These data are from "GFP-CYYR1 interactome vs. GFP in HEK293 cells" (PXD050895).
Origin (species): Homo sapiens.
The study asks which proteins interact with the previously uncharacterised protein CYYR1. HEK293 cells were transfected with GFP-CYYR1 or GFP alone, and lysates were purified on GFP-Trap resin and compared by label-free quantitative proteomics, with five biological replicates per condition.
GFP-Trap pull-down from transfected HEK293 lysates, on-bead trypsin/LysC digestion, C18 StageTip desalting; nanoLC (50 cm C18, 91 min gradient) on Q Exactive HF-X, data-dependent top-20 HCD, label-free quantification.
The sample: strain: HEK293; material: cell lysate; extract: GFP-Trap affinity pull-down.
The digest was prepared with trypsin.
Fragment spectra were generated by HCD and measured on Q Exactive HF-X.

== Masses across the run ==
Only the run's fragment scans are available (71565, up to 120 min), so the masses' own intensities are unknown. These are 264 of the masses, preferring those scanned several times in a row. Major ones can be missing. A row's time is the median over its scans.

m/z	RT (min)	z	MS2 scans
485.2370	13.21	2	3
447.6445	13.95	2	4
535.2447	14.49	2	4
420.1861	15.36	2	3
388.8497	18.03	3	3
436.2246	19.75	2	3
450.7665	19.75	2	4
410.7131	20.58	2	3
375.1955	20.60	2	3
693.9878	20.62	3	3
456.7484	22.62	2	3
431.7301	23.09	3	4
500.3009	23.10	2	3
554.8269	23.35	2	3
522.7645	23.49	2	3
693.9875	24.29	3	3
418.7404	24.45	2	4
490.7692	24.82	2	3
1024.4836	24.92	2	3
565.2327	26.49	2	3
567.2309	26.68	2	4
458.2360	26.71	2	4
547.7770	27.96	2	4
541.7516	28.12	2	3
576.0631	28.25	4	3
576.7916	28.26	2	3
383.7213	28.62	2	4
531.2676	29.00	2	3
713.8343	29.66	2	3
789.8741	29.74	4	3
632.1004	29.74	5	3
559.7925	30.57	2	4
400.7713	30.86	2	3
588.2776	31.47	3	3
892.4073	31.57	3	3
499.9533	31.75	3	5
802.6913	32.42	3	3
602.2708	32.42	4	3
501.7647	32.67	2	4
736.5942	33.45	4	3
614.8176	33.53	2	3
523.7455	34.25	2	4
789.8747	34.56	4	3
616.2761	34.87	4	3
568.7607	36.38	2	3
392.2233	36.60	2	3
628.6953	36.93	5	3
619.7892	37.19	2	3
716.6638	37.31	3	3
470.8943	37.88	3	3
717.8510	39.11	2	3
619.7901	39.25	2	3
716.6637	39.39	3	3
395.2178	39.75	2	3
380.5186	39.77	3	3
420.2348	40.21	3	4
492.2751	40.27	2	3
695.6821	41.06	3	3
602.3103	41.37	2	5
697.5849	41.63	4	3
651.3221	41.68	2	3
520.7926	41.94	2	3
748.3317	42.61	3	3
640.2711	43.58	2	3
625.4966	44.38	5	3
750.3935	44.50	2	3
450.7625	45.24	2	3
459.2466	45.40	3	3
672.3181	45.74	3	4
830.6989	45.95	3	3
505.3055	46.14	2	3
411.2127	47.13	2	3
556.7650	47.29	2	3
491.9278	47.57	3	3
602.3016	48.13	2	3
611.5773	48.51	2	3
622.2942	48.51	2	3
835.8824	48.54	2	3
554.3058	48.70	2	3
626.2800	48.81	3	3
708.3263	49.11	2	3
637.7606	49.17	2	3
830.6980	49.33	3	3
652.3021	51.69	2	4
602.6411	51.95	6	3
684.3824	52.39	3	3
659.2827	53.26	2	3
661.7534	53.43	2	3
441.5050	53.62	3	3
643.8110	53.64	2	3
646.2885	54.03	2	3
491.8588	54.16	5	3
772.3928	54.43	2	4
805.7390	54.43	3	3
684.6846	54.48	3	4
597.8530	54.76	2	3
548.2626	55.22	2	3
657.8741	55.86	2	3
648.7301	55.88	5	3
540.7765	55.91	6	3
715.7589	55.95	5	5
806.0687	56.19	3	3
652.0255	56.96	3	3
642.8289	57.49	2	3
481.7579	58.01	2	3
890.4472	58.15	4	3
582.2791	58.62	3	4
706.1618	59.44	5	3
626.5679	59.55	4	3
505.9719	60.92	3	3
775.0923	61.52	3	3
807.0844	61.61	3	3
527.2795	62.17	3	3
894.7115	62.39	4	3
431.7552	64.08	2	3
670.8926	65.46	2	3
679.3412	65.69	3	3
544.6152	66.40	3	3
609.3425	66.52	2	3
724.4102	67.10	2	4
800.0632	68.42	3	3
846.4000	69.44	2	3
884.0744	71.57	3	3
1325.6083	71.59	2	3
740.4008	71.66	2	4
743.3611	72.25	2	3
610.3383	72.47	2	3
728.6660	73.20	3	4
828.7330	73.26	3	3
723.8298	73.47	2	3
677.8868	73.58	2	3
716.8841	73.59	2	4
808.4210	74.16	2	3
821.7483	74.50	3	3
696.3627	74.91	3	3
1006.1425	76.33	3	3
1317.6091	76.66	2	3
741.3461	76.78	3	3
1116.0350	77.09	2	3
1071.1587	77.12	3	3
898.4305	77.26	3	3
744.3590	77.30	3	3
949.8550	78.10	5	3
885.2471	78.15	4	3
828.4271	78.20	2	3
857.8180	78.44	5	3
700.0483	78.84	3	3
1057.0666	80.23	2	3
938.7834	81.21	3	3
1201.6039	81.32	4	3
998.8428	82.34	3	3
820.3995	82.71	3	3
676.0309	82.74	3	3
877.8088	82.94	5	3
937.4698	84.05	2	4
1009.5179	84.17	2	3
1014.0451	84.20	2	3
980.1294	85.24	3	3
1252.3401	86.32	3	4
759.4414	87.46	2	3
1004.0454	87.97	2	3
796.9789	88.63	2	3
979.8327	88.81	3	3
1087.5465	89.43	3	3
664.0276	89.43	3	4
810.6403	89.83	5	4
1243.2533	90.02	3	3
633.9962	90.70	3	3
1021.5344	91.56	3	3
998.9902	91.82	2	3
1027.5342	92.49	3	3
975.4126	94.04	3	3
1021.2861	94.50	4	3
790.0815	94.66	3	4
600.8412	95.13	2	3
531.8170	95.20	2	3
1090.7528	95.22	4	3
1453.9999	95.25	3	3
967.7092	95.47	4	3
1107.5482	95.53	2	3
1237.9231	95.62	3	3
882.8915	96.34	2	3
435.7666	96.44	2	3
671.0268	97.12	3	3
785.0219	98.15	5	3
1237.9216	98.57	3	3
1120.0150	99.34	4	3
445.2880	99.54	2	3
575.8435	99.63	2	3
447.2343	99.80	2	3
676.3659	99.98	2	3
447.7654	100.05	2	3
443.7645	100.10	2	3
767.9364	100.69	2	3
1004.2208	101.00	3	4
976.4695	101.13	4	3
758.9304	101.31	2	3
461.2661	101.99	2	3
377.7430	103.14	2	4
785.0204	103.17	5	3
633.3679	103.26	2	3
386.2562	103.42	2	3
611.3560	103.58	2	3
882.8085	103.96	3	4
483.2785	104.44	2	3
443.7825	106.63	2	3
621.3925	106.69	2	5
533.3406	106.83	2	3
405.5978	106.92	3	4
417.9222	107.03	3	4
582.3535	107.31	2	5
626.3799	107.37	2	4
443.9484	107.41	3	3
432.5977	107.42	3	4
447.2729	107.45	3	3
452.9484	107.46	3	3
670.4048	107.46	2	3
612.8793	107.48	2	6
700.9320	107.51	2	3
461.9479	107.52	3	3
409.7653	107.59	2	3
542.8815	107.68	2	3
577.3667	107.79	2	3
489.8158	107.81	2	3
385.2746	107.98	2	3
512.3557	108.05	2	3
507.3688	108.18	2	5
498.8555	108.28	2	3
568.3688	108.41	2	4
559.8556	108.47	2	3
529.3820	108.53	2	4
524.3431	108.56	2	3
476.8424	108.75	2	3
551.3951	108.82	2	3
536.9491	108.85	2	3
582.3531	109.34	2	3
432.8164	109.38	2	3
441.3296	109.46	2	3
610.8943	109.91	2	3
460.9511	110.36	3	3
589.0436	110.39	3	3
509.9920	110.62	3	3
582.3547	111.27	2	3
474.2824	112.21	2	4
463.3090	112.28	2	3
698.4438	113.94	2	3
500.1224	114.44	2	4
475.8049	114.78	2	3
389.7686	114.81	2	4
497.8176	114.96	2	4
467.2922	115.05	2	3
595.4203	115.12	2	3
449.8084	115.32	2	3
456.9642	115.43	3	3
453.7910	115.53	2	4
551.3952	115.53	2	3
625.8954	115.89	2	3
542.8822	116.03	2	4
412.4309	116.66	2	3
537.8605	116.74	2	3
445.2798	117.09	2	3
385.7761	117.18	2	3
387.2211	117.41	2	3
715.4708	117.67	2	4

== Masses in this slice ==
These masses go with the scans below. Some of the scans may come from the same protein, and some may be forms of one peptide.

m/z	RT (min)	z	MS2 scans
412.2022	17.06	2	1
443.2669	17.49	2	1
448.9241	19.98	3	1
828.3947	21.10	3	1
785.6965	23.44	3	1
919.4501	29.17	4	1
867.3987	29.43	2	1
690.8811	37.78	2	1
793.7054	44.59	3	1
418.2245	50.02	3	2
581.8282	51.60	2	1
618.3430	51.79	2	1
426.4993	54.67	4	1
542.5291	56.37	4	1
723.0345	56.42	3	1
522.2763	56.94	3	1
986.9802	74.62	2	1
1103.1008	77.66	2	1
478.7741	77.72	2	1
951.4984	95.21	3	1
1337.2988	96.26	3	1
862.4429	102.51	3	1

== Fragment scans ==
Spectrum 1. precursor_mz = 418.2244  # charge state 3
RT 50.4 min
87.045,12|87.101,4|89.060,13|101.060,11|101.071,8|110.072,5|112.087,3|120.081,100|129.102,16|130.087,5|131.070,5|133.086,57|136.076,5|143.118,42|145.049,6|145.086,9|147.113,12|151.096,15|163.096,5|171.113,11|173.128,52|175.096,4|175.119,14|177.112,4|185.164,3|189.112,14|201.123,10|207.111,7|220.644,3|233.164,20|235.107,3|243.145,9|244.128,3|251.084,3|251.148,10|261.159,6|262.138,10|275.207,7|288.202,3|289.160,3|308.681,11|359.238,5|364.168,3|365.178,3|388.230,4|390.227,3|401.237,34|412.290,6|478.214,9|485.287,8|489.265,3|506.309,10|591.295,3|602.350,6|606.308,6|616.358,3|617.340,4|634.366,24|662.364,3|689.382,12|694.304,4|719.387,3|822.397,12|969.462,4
Ions assigned:
147.113 y1
262.138 y2
478.214 y4
591.295 y5
694.304 y6
412.290 b4
662.364 b6
388.230 b7^2
129.102 y1-H2O
130.087 y1-NH3
244.128 y2-H2O
364.168 int LFC
120.081 imm(F)
Match: KAVLFCLSEDK
Est. probability: 0.99
Lower-ranked matches: none close
Source protein: Cofilin-1 (CFL1, P23528)

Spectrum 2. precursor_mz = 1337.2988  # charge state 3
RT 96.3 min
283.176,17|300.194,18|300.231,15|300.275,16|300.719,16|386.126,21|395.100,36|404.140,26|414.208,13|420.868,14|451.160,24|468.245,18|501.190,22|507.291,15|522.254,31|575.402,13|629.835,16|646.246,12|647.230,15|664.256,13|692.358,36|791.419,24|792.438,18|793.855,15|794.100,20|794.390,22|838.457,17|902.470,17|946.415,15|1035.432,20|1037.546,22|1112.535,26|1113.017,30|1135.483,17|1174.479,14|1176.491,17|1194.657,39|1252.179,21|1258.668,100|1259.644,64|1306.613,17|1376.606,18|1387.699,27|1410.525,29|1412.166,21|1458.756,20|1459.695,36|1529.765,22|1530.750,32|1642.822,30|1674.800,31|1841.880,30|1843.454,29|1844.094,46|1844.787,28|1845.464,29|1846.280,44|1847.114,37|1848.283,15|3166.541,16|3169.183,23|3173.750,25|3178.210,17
Ions assigned:
522.254 y4
692.358 y6
791.419 y7
1258.668 y11
629.835 y11^2
1387.699 y12
1458.756 y13
1529.765 y14
404.140 b4
501.190 b5
664.256 b6
1376.606 b25^2
902.470 y8-NH3
1194.657 y11-CH4SO
386.126 b4-H2O
646.246 b6-H2O
647.230 b6-NH3
1844.787 b16-H2O
468.245 int PELQ
Match: DSSNPYPNFNFNISHQGDYAVLAAEPELQVGIDIM[+15.9949]K
Est. probability: 0.90
Lower-ranked matches: none close
Source protein: L-aminoadipate-semialdehyde dehydrogenase-phosphopantetheinyl transferase (AASDHPPT, Q9NRN7)

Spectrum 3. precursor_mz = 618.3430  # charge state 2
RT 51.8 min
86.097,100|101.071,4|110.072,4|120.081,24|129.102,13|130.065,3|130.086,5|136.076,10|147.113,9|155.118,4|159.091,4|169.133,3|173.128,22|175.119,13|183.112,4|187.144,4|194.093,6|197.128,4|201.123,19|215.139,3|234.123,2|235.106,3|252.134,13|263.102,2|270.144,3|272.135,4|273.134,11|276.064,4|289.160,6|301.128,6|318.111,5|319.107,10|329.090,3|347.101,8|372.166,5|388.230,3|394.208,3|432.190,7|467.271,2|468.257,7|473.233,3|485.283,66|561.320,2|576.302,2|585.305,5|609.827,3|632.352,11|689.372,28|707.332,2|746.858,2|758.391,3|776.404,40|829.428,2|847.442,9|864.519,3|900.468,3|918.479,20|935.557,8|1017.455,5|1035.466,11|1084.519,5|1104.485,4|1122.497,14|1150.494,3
Ions assigned:
147.113 y1
864.519 y7
935.557 y8
561.320 y9^2
301.128 b2
372.166 b3
829.428 b7
129.102 y1-H2O
130.086 y1-NH3
273.134 a2
609.827 parent-NH3^2
86.097 imm(L/I)
120.081 imm(F)
159.091 imm(W)
Match: NWALKESFIK
Est. probability: 0.99
Lower-ranked matches: none close
Source protein: L-aminoadipate-semialdehyde dehydrogenase-phosphopantetheinyl transferase (AASDHPPT, Q9NRN7)

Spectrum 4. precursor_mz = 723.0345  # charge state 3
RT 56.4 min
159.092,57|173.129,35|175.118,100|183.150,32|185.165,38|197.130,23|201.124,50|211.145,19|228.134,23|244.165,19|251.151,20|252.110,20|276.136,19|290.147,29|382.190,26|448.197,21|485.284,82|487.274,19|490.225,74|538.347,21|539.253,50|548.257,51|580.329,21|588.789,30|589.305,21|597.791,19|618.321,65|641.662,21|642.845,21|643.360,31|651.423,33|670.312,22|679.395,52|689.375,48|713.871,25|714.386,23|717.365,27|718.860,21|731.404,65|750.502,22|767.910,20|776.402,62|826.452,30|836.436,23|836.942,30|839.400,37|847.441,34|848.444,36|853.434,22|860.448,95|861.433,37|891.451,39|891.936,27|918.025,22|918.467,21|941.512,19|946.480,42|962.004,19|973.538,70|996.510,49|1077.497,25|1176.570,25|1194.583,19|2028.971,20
Ions assigned:
175.118 y1
290.147 y2
490.225 y4
618.321 y5
731.404 y6
860.448 y7
973.538 y8
487.274 y8^2
580.329 y10^2
767.910 y13^2
836.436 y14^2
962.004 y16^2
641.662 y16^3
382.190 b3
448.197 b7^2
548.257 b9^2
1194.583 b10
597.791 b10^2
718.860 b12^2
714.386 y6-NH3
1077.497 b9-H2O
539.253 b9-H2O^2
1176.570 b10-H2O
588.789 b10-H2O^2
717.365 parent-NH3^3
173.129 int LS-CO
201.124 int LS
251.151 int LH
252.110 int HN
836.942 y14^2+i
Match: MLHNHFDLSVIELKAEDR
Est. probability: 0.99
Lower-ranked matches: none close
Source protein: Cell division control protein 45 homolog (CDC45, O75419)

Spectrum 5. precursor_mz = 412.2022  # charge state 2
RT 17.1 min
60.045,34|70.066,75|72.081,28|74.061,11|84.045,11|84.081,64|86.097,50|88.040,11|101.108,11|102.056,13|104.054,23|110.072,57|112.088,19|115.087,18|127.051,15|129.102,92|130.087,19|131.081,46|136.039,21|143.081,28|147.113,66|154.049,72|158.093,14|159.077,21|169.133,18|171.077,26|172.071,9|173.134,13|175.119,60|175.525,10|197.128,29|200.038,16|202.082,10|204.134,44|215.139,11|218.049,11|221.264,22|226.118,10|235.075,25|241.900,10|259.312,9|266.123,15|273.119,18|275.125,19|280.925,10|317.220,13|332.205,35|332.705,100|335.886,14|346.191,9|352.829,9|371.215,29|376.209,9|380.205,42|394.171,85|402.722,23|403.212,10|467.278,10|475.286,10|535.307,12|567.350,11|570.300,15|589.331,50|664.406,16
Ions assigned:
147.113 y1
204.134 y2
317.220 y3
475.286 y5
589.331 y6
235.075 b2
129.102 y1-H2O
130.087 y1-NH3
171.077 b2-CH4SO
60.045 a1
380.205 parent-CH4SO^2
84.081 imm(K-NH3)
86.097 imm(L/I)
101.108 imm(K)
104.054 imm(M)
Match: SM[+15.9949]NSALGK
Est. probability: 0.99
Lower-ranked matches: none close
Source protein: Aminoacyl tRNA synthase complex-interacting multifunctional protein 2 (AIMP2, Q13155)

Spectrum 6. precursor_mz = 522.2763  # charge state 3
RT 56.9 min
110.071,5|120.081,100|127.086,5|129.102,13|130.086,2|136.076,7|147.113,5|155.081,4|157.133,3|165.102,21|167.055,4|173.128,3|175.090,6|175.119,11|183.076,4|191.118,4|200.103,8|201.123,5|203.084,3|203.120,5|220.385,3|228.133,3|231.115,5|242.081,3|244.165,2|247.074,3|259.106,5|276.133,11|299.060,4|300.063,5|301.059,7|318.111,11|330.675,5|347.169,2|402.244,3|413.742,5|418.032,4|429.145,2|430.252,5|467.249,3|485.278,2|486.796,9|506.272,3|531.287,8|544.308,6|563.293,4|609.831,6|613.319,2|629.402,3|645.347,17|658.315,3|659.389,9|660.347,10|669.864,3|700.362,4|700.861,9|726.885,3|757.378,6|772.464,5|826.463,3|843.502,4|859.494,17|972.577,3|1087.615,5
Ions assigned:
175.119 y1
402.244 y3
531.287 y4
659.389 y5
772.464 y6
859.494 y7
430.252 y7^2
972.577 y8
486.796 y8^2
1087.615 y9
544.308 y9^2
609.831 y10^2
645.347 y11^2
276.133 b2
347.169 b3
700.362 y12-H2O^2
700.861 y12-NH3^2
259.106 b2-NH3
173.128 int IS-CO
175.090 int AM-CO
200.103 int QA
201.123 int IS
203.084 int AM
228.133 int NL
247.074 int MD
318.111 int AMD
120.081 imm(F)
Match: FQAMDISLKENLR
Est. probability: 0.99
Lower-ranked matches: none close
Source protein: Cell division control protein 45 homolog (CDC45, O75419)

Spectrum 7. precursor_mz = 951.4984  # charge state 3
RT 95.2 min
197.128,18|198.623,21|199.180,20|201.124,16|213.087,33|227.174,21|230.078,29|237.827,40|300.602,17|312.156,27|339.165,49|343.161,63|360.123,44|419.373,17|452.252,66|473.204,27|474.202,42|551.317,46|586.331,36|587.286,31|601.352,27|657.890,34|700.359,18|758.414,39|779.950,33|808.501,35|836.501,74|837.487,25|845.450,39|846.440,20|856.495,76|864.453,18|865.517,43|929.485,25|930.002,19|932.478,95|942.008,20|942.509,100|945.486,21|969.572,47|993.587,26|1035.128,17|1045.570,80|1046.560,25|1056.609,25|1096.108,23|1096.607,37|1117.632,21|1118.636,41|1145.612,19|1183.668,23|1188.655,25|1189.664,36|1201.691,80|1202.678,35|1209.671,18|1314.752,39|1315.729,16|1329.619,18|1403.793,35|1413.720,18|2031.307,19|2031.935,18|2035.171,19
Ions assigned:
808.501 y8
865.517 y9
993.587 y10
1209.671 y12
1096.108 y21^2
945.486 parent-H2O^3
1096.607 y21^2+i
Match: FDDGQVPEHLLHALACLQGPGVAPVLR
Est. probability: 0.60
Lower-ranked matches: none close
Source protein: DALR anticodon-binding domain-containing protein 3 (DALRD3, Q5D0E6), if the peptide is right

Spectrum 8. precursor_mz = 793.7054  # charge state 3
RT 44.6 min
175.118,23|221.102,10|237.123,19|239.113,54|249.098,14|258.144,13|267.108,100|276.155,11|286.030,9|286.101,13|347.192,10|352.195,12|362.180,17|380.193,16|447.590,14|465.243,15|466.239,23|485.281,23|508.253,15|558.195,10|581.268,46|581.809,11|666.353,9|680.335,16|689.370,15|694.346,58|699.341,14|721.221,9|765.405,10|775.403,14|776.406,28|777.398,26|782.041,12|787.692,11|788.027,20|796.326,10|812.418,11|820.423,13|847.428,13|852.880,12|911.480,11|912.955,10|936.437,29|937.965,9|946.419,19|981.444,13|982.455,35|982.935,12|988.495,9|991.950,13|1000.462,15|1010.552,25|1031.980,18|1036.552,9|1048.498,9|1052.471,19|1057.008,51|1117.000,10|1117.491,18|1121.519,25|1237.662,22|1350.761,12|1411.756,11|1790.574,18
Ions assigned:
276.155 y2
347.192 y3
820.423 y7
581.809 y10^2
936.437 y16^2
1000.462 y17^2
1057.008 y18^2
1121.519 y19^2
267.108 b2
380.193 b3
508.253 b4
796.326 b7
1052.471 b18^2
1117.000 b19^2
258.144 y2-H2O
991.950 y17-NH3^2
1048.498 y18-NH3^2
249.098 b2-H2O
362.180 b3-H2O
239.113 a2
352.195 a3
787.692 parent-H2O^3
788.027 parent-NH3^3
Match: HELQANCYEEVKDRCTLAEK
Est. probability: 0.99
Lower-ranked matches: none close
Source protein: Cofilin-1 (CFL1, P23528)

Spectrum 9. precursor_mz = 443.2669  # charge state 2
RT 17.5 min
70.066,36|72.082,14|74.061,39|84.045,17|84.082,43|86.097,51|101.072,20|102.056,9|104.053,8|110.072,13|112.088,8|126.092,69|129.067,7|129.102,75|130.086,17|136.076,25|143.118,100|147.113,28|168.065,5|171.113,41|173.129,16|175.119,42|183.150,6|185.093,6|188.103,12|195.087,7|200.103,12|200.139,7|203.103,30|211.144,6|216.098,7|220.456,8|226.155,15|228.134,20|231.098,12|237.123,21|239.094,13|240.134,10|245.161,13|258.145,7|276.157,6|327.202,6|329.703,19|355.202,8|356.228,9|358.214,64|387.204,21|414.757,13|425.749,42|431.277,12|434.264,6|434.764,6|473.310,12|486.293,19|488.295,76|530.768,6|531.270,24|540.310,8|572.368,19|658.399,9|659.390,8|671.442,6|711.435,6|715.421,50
Ions assigned:
147.113 y1
431.277 y4
658.399 y6
329.703 y6^2
715.421 y7
358.214 y7^2
414.757 y8^2
171.113 b2
228.134 b3
327.202 b4
129.102 y1-H2O
130.086 y1-NH3
143.118 a2
200.139 a3
434.264 parent-H2O^2
72.082 imm(V)
84.045 imm(Q-NH3)
84.082 imm(K-NH3)
86.097 imm(L/I)
101.072 imm(Q)
112.088 imm(R-NH3)
434.764 parent-H2O^2+i
Match: GLGVQAGRK
Est. probability: 0.99
Lower-ranked matches: none close
Source protein: Melanoma-associated antigen E1 (MAGEE1, Q9HCI5)

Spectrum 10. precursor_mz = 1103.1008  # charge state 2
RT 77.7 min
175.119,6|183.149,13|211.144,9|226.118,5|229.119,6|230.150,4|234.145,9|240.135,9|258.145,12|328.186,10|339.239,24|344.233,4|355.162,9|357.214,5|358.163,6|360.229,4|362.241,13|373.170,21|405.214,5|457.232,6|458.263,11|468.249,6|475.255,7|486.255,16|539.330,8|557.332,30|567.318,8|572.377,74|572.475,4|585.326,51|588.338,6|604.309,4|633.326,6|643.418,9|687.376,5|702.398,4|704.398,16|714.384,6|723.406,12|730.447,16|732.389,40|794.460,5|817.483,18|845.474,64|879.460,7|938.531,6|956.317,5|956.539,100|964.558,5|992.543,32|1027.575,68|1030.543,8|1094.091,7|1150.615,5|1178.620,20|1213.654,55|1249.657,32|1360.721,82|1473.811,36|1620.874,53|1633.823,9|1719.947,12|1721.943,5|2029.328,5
Ions assigned:
234.145 y2
362.241 y3
572.377 y5
643.418 y6
730.447 y7
956.539 y9
1027.575 y10
1213.654 y11
1360.721 y12
1473.811 y13
1620.874 y14
1719.947 y15
258.145 b2
373.170 b3
486.255 b4
585.326 b5
732.389 b6
845.474 b7
992.543 b8
1178.620 b9
1249.657 b10
1633.823 b14
344.233 y3-H2O
938.531 y9-H2O
1030.543 y18-NH3^2
240.135 b2-H2O
355.162 b3-H2O
468.249 b4-H2O
567.318 b5-H2O
714.384 b6-H2O
230.150 a2
458.263 a4
557.332 a5
704.398 a6
817.483 a7
1094.091 parent-H2O^2
183.149 int PL-CO
211.144 int PL
229.119 int DL
328.186 int DLV
339.239 int PLK
358.163 int EDL
360.229 int LVF
475.255 int DLVF
Match: KEDLVFIFWAPESAPLKSK
Est. probability: 0.99
Lower-ranked matches: none close
Source protein: Cofilin-1 (CFL1, P23528) (or a close relative)

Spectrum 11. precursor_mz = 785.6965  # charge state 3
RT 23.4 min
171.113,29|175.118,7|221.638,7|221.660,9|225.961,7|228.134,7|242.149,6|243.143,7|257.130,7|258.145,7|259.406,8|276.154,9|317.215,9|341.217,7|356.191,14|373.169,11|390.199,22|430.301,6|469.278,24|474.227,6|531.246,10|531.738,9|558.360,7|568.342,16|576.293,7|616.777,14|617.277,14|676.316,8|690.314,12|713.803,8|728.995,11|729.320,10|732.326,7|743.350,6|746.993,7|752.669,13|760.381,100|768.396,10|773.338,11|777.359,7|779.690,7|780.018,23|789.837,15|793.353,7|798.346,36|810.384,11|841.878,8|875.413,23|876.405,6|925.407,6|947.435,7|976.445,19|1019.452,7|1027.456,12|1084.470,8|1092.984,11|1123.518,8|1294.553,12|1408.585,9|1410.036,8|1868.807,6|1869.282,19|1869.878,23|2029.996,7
Ions assigned:
276.154 y2
390.199 y3
576.293 y5
760.381 y7
875.413 y8
976.445 y9
1123.518 y10
773.338 y14^2
841.878 y15^2
1027.456 y18^2
1092.984 y19^2
728.995 y19^3
752.669 y20^3
171.113 b2
810.384 b7
947.435 b8
474.227 b8^2
531.246 b9^2
616.777 b11^2
690.314 b12^2
798.346 b14^2
258.145 y2-H2O
373.169 y3-NH3
743.350 y7-NH3
1084.470 y19-NH3^2
793.353 b7-NH3
732.326 b13-NH3^2
789.837 b14-NH3^2
925.407 b17-NH3^2
779.690 parent-H2O^3
780.018 parent-NH3^3
243.143 int NK
617.277 b11^2+i
Match: VAMNKEHHNGNFTDPSSVNEK
Est. probability: 0.99
Lower-ranked matches: none close
Source protein: Vacuole membrane protein 1 (VMP1, Q96GC9)

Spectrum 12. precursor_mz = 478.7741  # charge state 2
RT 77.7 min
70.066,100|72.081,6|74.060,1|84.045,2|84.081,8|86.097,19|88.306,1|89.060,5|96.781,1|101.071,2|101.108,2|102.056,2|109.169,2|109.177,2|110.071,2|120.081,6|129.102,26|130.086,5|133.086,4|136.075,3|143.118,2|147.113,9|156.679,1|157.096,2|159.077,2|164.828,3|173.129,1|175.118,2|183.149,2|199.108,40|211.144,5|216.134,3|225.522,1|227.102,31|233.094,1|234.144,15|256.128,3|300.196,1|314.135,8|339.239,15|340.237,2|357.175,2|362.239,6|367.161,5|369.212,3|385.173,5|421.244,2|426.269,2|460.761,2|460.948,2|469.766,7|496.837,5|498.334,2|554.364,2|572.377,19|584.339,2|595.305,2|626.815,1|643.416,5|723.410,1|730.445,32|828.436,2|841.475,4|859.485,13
Against scan 10, this peptide measures about 1248.65 Da lighter. Recurring here: that scan's y2, y3, y5, y6 and y7. Shifted by that mass: scan 10's b14 to 385.173 (b4 here).
Ions assigned:
147.113 y1
234.144 y2
362.239 y3
572.377 y5
643.416 y6
730.445 y7
859.485 y8
227.102 b2
314.135 b3
385.173 b4
595.305 b6
723.410 b7
129.102 y1-H2O
130.086 y1-NH3
216.134 y2-H2O
554.364 y5-H2O
841.475 y8-H2O
421.244 y8-H2O^2
367.161 b4-H2O
199.108 a2
357.175 a4
469.766 parent-H2O^2
159.077 int SA
183.149 int PL-CO
211.144 int PL
256.128 int SAP
339.239 int PLK
369.212 int SAPL
426.269 int PLKS
70.066 imm(P)
84.045 imm(E-H2O)
84.081 imm(K-NH3)
86.097 imm(L/I)
101.108 imm(K)
102.056 imm(E)
Match: PESAPLKSK
Est. probability: 0.99
Lower-ranked matches: none close
Source protein: Cofilin-1 (CFL1, P23528) (or a close relative)

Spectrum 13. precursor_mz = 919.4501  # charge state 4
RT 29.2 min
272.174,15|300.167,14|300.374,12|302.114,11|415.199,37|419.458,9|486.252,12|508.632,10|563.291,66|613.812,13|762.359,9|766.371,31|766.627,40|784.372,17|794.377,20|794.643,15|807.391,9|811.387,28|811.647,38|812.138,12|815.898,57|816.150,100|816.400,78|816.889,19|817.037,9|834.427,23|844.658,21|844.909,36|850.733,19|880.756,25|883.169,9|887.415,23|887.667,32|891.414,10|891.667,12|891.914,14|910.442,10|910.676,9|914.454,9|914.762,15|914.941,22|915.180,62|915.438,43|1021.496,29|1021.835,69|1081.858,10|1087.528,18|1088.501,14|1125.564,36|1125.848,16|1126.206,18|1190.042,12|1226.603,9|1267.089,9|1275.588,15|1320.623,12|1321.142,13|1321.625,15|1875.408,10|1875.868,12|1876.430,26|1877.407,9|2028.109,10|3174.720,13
Ions assigned:
834.427 y9
486.252 y10^2
1125.564 y12
563.291 y12^2
1226.603 y13
613.812 y13^2
1320.623 y29^2
880.756 y29^3
914.454 y30^3
1021.496 y33^3
1087.528 y35^3
815.898 y35^4
1125.848 y36^3
844.658 y36^4
300.167 b2
415.199 b3
817.037 b25^3
1275.588 b26^2
850.733 b26^3
1267.089 b26-NH3^2
272.174 a2
914.941 parent-H2O^4
915.180 parent-NH3^4
816.150 y35^4+i
816.400 y35^4+2i
844.909 y36^4+i
915.438 parent-NH3^4+i
1021.835 y33^3+i
Match: IWDPTPSHTPAGAATPGRGDTPGHATPGHGGATSSARK
Est. probability: 0.60
Lower-ranked matches: none close
Source protein: Splicing factor 3B subunit 1 (SF3B1, O75533), if the peptide is right

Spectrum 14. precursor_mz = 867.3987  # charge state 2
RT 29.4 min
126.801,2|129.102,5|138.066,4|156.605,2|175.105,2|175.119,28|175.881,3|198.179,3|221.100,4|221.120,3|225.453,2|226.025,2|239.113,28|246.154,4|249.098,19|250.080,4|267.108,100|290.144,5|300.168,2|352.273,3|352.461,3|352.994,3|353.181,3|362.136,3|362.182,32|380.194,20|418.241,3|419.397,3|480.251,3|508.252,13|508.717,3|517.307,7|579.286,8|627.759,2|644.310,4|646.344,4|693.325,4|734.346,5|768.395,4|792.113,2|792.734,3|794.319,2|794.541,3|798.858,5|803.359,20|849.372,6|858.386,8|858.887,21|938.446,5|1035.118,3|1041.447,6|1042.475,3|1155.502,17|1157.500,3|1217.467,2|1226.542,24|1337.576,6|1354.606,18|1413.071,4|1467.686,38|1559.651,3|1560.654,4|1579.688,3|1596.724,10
Relative to scan 8, the neutral mass is about 645.31 Da lighter. The peaks in common include that scan's b2, b3 and b4. Shifted by that mass, divided by the ion's charge: scan 8's y18^2 to 734.346 (y12^2 here), y19^2 to 798.858 (y13^2 here).
Ions assigned:
175.119 y1
290.144 y2
418.241 y3
517.307 y4
646.344 y5
938.446 y7
1041.447 y8
1155.502 y9
1226.542 y10
1354.606 y11
1467.686 y12
734.346 y12^2
1596.724 y13
798.858 y13^2
267.108 b2
380.194 b3
508.252 b4
579.286 b5
693.325 b6
1217.467 b10
1559.651 b13
1337.576 y11-NH3
1579.688 y13-NH3
249.098 b2-H2O
362.182 b3-H2O
239.113 a2
480.251 a4
858.386 parent-H2O^2
858.887 parent-NH3^2
1560.654 b13+i
Match: HELQANCYEEVKDR
Est. probability: 0.99
Lower-ranked matches: none close
Source protein: Cofilin-1 (CFL1, P23528)

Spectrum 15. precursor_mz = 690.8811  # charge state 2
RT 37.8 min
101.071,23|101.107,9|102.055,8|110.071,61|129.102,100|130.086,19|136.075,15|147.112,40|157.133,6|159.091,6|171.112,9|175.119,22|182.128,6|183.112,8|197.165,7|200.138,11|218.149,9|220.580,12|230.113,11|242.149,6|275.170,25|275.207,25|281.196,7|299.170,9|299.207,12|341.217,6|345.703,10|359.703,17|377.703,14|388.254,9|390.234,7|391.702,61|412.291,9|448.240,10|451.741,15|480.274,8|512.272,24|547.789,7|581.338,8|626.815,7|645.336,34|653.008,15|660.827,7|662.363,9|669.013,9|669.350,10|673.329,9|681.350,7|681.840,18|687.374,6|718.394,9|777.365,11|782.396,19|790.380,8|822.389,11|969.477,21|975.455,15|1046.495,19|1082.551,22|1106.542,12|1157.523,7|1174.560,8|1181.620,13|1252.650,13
Compared with scan 1, the neutral mass is about 128.10 Da heavier. The peaks in common include scan 1's b4, b6 and y1. Moved by the same mass: that scan's y2 to 390.234 (y3 here).
Ions assigned:
147.112 y1
275.207 y2
390.234 y3
969.477 y8
1082.551 y9
1181.620 y10
1252.650 y11
200.138 b2
299.207 b3
412.291 b4
662.363 b6
1106.542 b10
129.102 y1-H2O
130.086 y1-NH3
182.128 b2-H2O
183.112 b2-NH3
281.196 b3-H2O
645.336 b6-NH3
101.107 a1
102.055 imm(E)
Match: KAVLFCLSEDKK
Est. probability: 0.99
Lower-ranked matches: none close
Source protein: Cofilin-1 (CFL1, P23528)

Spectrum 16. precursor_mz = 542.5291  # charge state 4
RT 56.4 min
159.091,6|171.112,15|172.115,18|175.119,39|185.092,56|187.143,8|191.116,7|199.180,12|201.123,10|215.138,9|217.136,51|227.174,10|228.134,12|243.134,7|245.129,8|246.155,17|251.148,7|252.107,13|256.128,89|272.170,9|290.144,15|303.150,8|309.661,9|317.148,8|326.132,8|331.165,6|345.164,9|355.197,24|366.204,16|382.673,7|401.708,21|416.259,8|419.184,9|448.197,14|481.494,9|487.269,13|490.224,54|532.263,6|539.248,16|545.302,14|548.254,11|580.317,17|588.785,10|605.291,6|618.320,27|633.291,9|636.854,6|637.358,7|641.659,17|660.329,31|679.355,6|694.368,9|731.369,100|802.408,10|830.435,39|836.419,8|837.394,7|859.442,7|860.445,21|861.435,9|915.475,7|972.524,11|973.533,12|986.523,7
The same neutral mass as scan 4, at another charge and at about the same time. Recurring here: scan 4's y2, y4, y5, y7, y8, y8^2, y10^2 and y16^3.
Ions assigned:
175.119 y1
290.144 y2
419.184 y3
490.224 y4
618.320 y5
309.661 y5^2
366.204 y6^2
860.445 y7
973.533 y8
487.269 y8^2
580.317 y10^2
636.854 y11^2
694.368 y12^2
641.659 y16^3
481.494 y16^4
679.355 y17^3
245.129 b2
633.291 b5
317.148 b5^2
448.197 b7^2
548.254 b9^2
539.248 b9-H2O^2
588.785 b10-H2O^2
830.435 b14-H2O^2
217.136 a2
605.291 a5
201.123 int LS
215.138 int IE-CO
243.134 int IE
251.148 int LH
252.107 int HN
637.358 y11^2+i
Match: MLHNHFDLSVIELKAEDR
Est. probability: 0.99
Lower-ranked matches: none close
Source protein: Cell division control protein 45 homolog (CDC45, O75419)

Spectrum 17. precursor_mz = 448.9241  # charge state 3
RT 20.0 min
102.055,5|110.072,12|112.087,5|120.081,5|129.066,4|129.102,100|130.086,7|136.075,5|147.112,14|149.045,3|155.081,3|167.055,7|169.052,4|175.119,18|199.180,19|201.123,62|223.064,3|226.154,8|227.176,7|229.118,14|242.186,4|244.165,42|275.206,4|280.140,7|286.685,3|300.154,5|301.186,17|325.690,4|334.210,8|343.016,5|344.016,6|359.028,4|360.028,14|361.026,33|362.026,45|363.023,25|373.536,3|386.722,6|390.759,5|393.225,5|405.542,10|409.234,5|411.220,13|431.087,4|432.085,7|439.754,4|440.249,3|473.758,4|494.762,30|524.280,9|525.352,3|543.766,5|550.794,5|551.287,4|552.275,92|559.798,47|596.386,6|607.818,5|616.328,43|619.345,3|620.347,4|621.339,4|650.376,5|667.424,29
Ions assigned:
175.119 y1
409.234 y7^2
473.758 y8^2
524.280 y9^2
559.798 y10^2
373.536 y10^3
227.176 b2
393.225 b7^2
550.794 y10-H2O^2
551.287 y10-NH3^2
607.818 y11-NH3^2
199.180 a2
102.055 imm(E)
112.087 imm(R-NH3)
Match: LLATEKEASARR
Est. probability: 0.80
Lower-ranked matches: none close
Source protein: Induced myeloid leukemia cell differentiation protein Mcl-1 (MCL1, Q07820), if the peptide is right
Probably mixed in: DIAAHIKK [z=2] - y1 147.112, b2 229.118, y2 275.206, b3 300.154, y4 525.352, y5 596.386, y6 667.424

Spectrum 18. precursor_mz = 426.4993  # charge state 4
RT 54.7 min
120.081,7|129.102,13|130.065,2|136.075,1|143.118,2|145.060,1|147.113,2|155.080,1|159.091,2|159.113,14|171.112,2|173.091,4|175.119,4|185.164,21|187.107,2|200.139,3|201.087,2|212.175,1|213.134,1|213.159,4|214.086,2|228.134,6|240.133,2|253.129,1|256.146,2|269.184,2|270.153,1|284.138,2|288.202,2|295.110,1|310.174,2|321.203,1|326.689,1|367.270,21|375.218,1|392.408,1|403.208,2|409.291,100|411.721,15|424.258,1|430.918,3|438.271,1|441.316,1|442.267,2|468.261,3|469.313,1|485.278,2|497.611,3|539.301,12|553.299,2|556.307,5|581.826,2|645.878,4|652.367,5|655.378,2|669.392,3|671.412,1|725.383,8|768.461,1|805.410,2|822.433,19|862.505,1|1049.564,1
Ions assigned:
175.119 y1
288.202 y2
213.134 y3^2
539.301 y4
270.153 y4^2
725.383 y5
822.433 y6
411.721 y6^2
468.261 y7^2
1049.564 y8
581.826 y9^2
645.878 y10^2
430.918 y10^3
497.611 y12^3
213.159 b2
768.461 b7
805.410 y6-NH3
403.208 y6-NH3^2
185.164 a2
442.267 int AEKL
469.313 int KLNI
159.091 imm(W)
Match: LVAEKLNIPWNHIR
Est. probability: 0.99
Lower-ranked matches: none close
Source protein: L-aminoadipate-semialdehyde dehydrogenase-phosphopantetheinyl transferase (AASDHPPT, Q9NRN7)
Probably mixed in: SVDGPIRLPIVDKYK [z=4] - y1 147.113, b2 187.107, y2 310.174, y3 438.271, y4 553.299, y5 652.367, y7 862.505

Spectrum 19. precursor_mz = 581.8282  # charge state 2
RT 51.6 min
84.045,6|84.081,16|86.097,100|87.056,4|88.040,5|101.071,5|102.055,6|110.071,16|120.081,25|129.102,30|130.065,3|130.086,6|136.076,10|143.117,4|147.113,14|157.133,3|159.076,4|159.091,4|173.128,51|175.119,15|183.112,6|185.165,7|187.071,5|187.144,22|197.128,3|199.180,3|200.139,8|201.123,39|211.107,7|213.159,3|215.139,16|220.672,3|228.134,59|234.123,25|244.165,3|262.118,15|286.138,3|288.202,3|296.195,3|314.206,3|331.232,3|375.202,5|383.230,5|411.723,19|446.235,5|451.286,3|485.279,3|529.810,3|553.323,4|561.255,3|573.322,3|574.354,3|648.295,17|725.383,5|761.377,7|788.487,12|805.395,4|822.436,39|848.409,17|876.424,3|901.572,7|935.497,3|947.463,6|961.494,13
Compared with scan 18, the neutral mass is about 540.33 Da lighter. Shared peaks include scan 18's y1, y2, y5, y6 and y6^2. Moved by the same mass: scan 18's b7 to 228.134 (b2 here).
Ions assigned:
175.119 y1
288.202 y2
725.383 y5
822.436 y6
411.723 y6^2
228.134 b2
211.107 b2-NH3
200.139 a2
86.097 imm(L/I)
87.056 imm(N)
110.071 imm(H)
159.091 imm(W)
Match: LNIPWNHIR
Est. probability: 0.99
Lower-ranked matches: none close
Source protein: L-aminoadipate-semialdehyde dehydrogenase-phosphopantetheinyl transferase (AASDHPPT, Q9NRN7)

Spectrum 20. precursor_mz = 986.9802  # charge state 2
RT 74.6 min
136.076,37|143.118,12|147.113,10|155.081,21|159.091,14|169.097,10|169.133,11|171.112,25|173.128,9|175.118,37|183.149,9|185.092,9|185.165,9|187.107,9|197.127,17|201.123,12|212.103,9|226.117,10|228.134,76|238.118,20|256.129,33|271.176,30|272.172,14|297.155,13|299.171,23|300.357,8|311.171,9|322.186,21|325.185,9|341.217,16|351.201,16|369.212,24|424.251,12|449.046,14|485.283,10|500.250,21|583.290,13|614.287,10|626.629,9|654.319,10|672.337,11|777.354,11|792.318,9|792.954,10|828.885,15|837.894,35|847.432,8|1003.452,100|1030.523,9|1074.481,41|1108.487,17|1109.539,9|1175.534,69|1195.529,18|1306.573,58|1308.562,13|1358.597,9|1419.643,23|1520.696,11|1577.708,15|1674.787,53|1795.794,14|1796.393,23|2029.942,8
Ions assigned:
175.118 y1
322.186 y2
614.287 y4
777.354 y5
1003.452 y7
1074.481 y8
1175.534 y9
1306.573 y10
1419.643 y11
1520.696 y12
1577.708 y13
1674.787 y14
837.894 y14^2
171.112 b2
228.134 b3
299.171 b4
828.885 y14-H2O^2
143.118 a2
271.176 a4
155.081 int PG
169.097 int AP
226.117 int GAP
238.118 int PGT-H2O
256.129 int PGT
297.155 int AGAP
369.212 int PGTL
500.250 int PGTLM
136.076 imm(Y)
Match: VAGAPGTLMTAPEYYEFR
Est. probability: 0.99
Lower-ranked matches: none close
Source protein: DALR anticodon-binding domain-containing protein 3 (DALRD3, Q5D0E6)

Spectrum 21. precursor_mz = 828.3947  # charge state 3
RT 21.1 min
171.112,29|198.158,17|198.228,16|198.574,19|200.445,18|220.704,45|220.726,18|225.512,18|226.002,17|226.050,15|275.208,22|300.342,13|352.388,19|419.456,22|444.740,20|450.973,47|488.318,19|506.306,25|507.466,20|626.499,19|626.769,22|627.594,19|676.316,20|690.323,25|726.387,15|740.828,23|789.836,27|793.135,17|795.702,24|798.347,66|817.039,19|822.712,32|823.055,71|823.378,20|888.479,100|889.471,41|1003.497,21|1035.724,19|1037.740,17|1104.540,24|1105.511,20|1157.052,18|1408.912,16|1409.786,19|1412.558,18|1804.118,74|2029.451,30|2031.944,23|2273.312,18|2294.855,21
Compared with scan 11, the neutral mass is about 128.09 Da heavier. Recurring here: scan 11's b2, b12^2 and b14^2. Moved by the same mass, divided by the ion's charge: that scan's y7 to 888.479 (y8 here), y8 to 1003.497 (y9 here), y9 to 1104.540 (y10 here), y19^2 to 1157.052 (y20^2 here).
Ions assigned:
275.208 y2
888.479 y8
444.740 y8^2
1003.497 y9
1104.540 y10
1157.052 y20^2
171.112 b2
690.323 b12^2
740.828 b13^2
798.347 b14^2
789.836 b14-NH3^2
822.712 parent-NH3^3
Match: VAMNKEHHNGNFTDPSSVNEKK
Est. probability: 0.60
Lower-ranked matches: none close
Source protein: Vacuole membrane protein 1 (VMP1, Q96GC9), if the peptide is right

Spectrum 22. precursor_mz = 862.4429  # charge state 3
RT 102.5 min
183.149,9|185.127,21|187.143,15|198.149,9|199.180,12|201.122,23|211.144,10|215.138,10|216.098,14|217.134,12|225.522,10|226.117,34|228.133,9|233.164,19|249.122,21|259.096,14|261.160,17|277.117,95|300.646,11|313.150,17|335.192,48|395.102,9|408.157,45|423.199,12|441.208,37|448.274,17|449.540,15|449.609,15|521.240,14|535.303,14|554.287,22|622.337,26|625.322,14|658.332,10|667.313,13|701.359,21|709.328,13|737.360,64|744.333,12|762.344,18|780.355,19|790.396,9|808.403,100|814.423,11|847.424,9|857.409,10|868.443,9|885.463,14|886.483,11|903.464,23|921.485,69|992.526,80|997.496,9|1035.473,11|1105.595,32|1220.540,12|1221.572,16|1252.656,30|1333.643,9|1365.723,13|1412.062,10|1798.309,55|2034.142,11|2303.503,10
Ions assigned:
335.192 y3
448.274 y4
535.303 y5
622.337 y6
737.360 y7
808.403 y8
921.485 y9
992.526 y10
1105.595 y11
1252.656 y12
277.117 b2
408.157 b3
521.240 b4
709.328 b6
780.355 b7
1220.540 b11
1333.643 b12
790.396 y8-H2O
903.464 y9-H2O
762.344 b7-H2O
249.122 a2
185.127 int LA
201.122 int LS
216.098 int QS
226.117 int PQ
233.164 int LF-CO
261.160 int LF
313.150 int PQS
441.208 int PQSQ
554.287 int PQSQL
701.359 int PQSQLF
Match: FEMLSTAPQSQLFLALADSSISTK
Est. probability: 0.99
Lower-ranked matches: none close
Source protein: DALR anticodon-binding domain-containing protein 3 (DALRD3, Q5D0E6)

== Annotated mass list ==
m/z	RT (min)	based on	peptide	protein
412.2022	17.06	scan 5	SM[+15.9949]NSALGK	AIMP2
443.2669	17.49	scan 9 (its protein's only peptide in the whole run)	GLGVQAGRK	MAGEE1 (rests on one peptide)
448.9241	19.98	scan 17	LLATEKEASARR (uncertain)	MCL1, if the peptide is right
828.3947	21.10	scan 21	VAMNKEHHNGNFTDPSSVNEKK (uncertain)	VMP1, if the peptide is right
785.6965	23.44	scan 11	VAMNKEHHNGNFTDPSSVNEK	VMP1
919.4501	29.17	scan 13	IWDPTPSHTPAGAATPGRGDTPGHATPGHGGATSSARK (uncertain)	SF3B1, if the peptide is right
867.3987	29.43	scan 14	HELQANCYEEVKDR	CFL1
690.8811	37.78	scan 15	KAVLFCLSEDKK	CFL1
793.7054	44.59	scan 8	HELQANCYEEVKDRCTLAEK	CFL1
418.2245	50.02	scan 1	KAVLFCLSEDK	CFL1
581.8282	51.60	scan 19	LNIPWNHIR	AASDHPPT
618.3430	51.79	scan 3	NWALKESFIK	AASDHPPT
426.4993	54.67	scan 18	LVAEKLNIPWNHIR	AASDHPPT
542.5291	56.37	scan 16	MLHNHFDLSVIELKAEDR	CDC45
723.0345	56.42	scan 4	MLHNHFDLSVIELKAEDR	CDC45
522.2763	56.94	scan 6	FQAMDISLKENLR	CDC45
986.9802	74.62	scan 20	VAGAPGTLMTAPEYYEFR	DALRD3
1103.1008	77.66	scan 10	KEDLVFIFWAPESAPLKSK	CFL1 (or a close relative)
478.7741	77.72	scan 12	PESAPLKSK	CFL1 (or a close relative)
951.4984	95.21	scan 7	FDDGQVPEHLLHALACLQGPGVAPVLR (uncertain)	DALRD3, if the peptide is right
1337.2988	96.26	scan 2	DSSNPYPNFNFNISHQGDYAVLAAEPELQVGIDIM[+15.9949]K	AASDHPPT
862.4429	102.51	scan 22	FEMLSTAPQSQLFLALADSSISTK	DALRD3

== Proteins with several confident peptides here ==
- Scans 1, 8, 10, 12, 14 and 15: 6 peptides of Cofilin-1 (CFL1, P23528). These scans cover residues 34-45, 96-114 and 133-152 of its 166 residues. 2 of the peptides could also come from a close relative.
- Scans 2, 3, 18 and 19: 4 peptides of L-aminoadipate-semialdehyde dehydrogenase-phosphopantetheinyl transferase (AASDHPPT, Q9NRN7). These scans cover residues 70-83, 97-132 and 176-185 of its 309 residues.
- Scans 4, 6 and 16: 2 peptides of Cell division control protein 45 homolog (CDC45, O75419). These scans cover residues 329-341 and 537-554 of its 566 residues.
- Scans 20 and 22: 2 peptides of DALR anticodon-binding domain-containing protein 3 (DALRD3, Q5D0E6). These scans cover residues 319-336 and 372-395 of its 543 residues. Scan 7 may belong here too.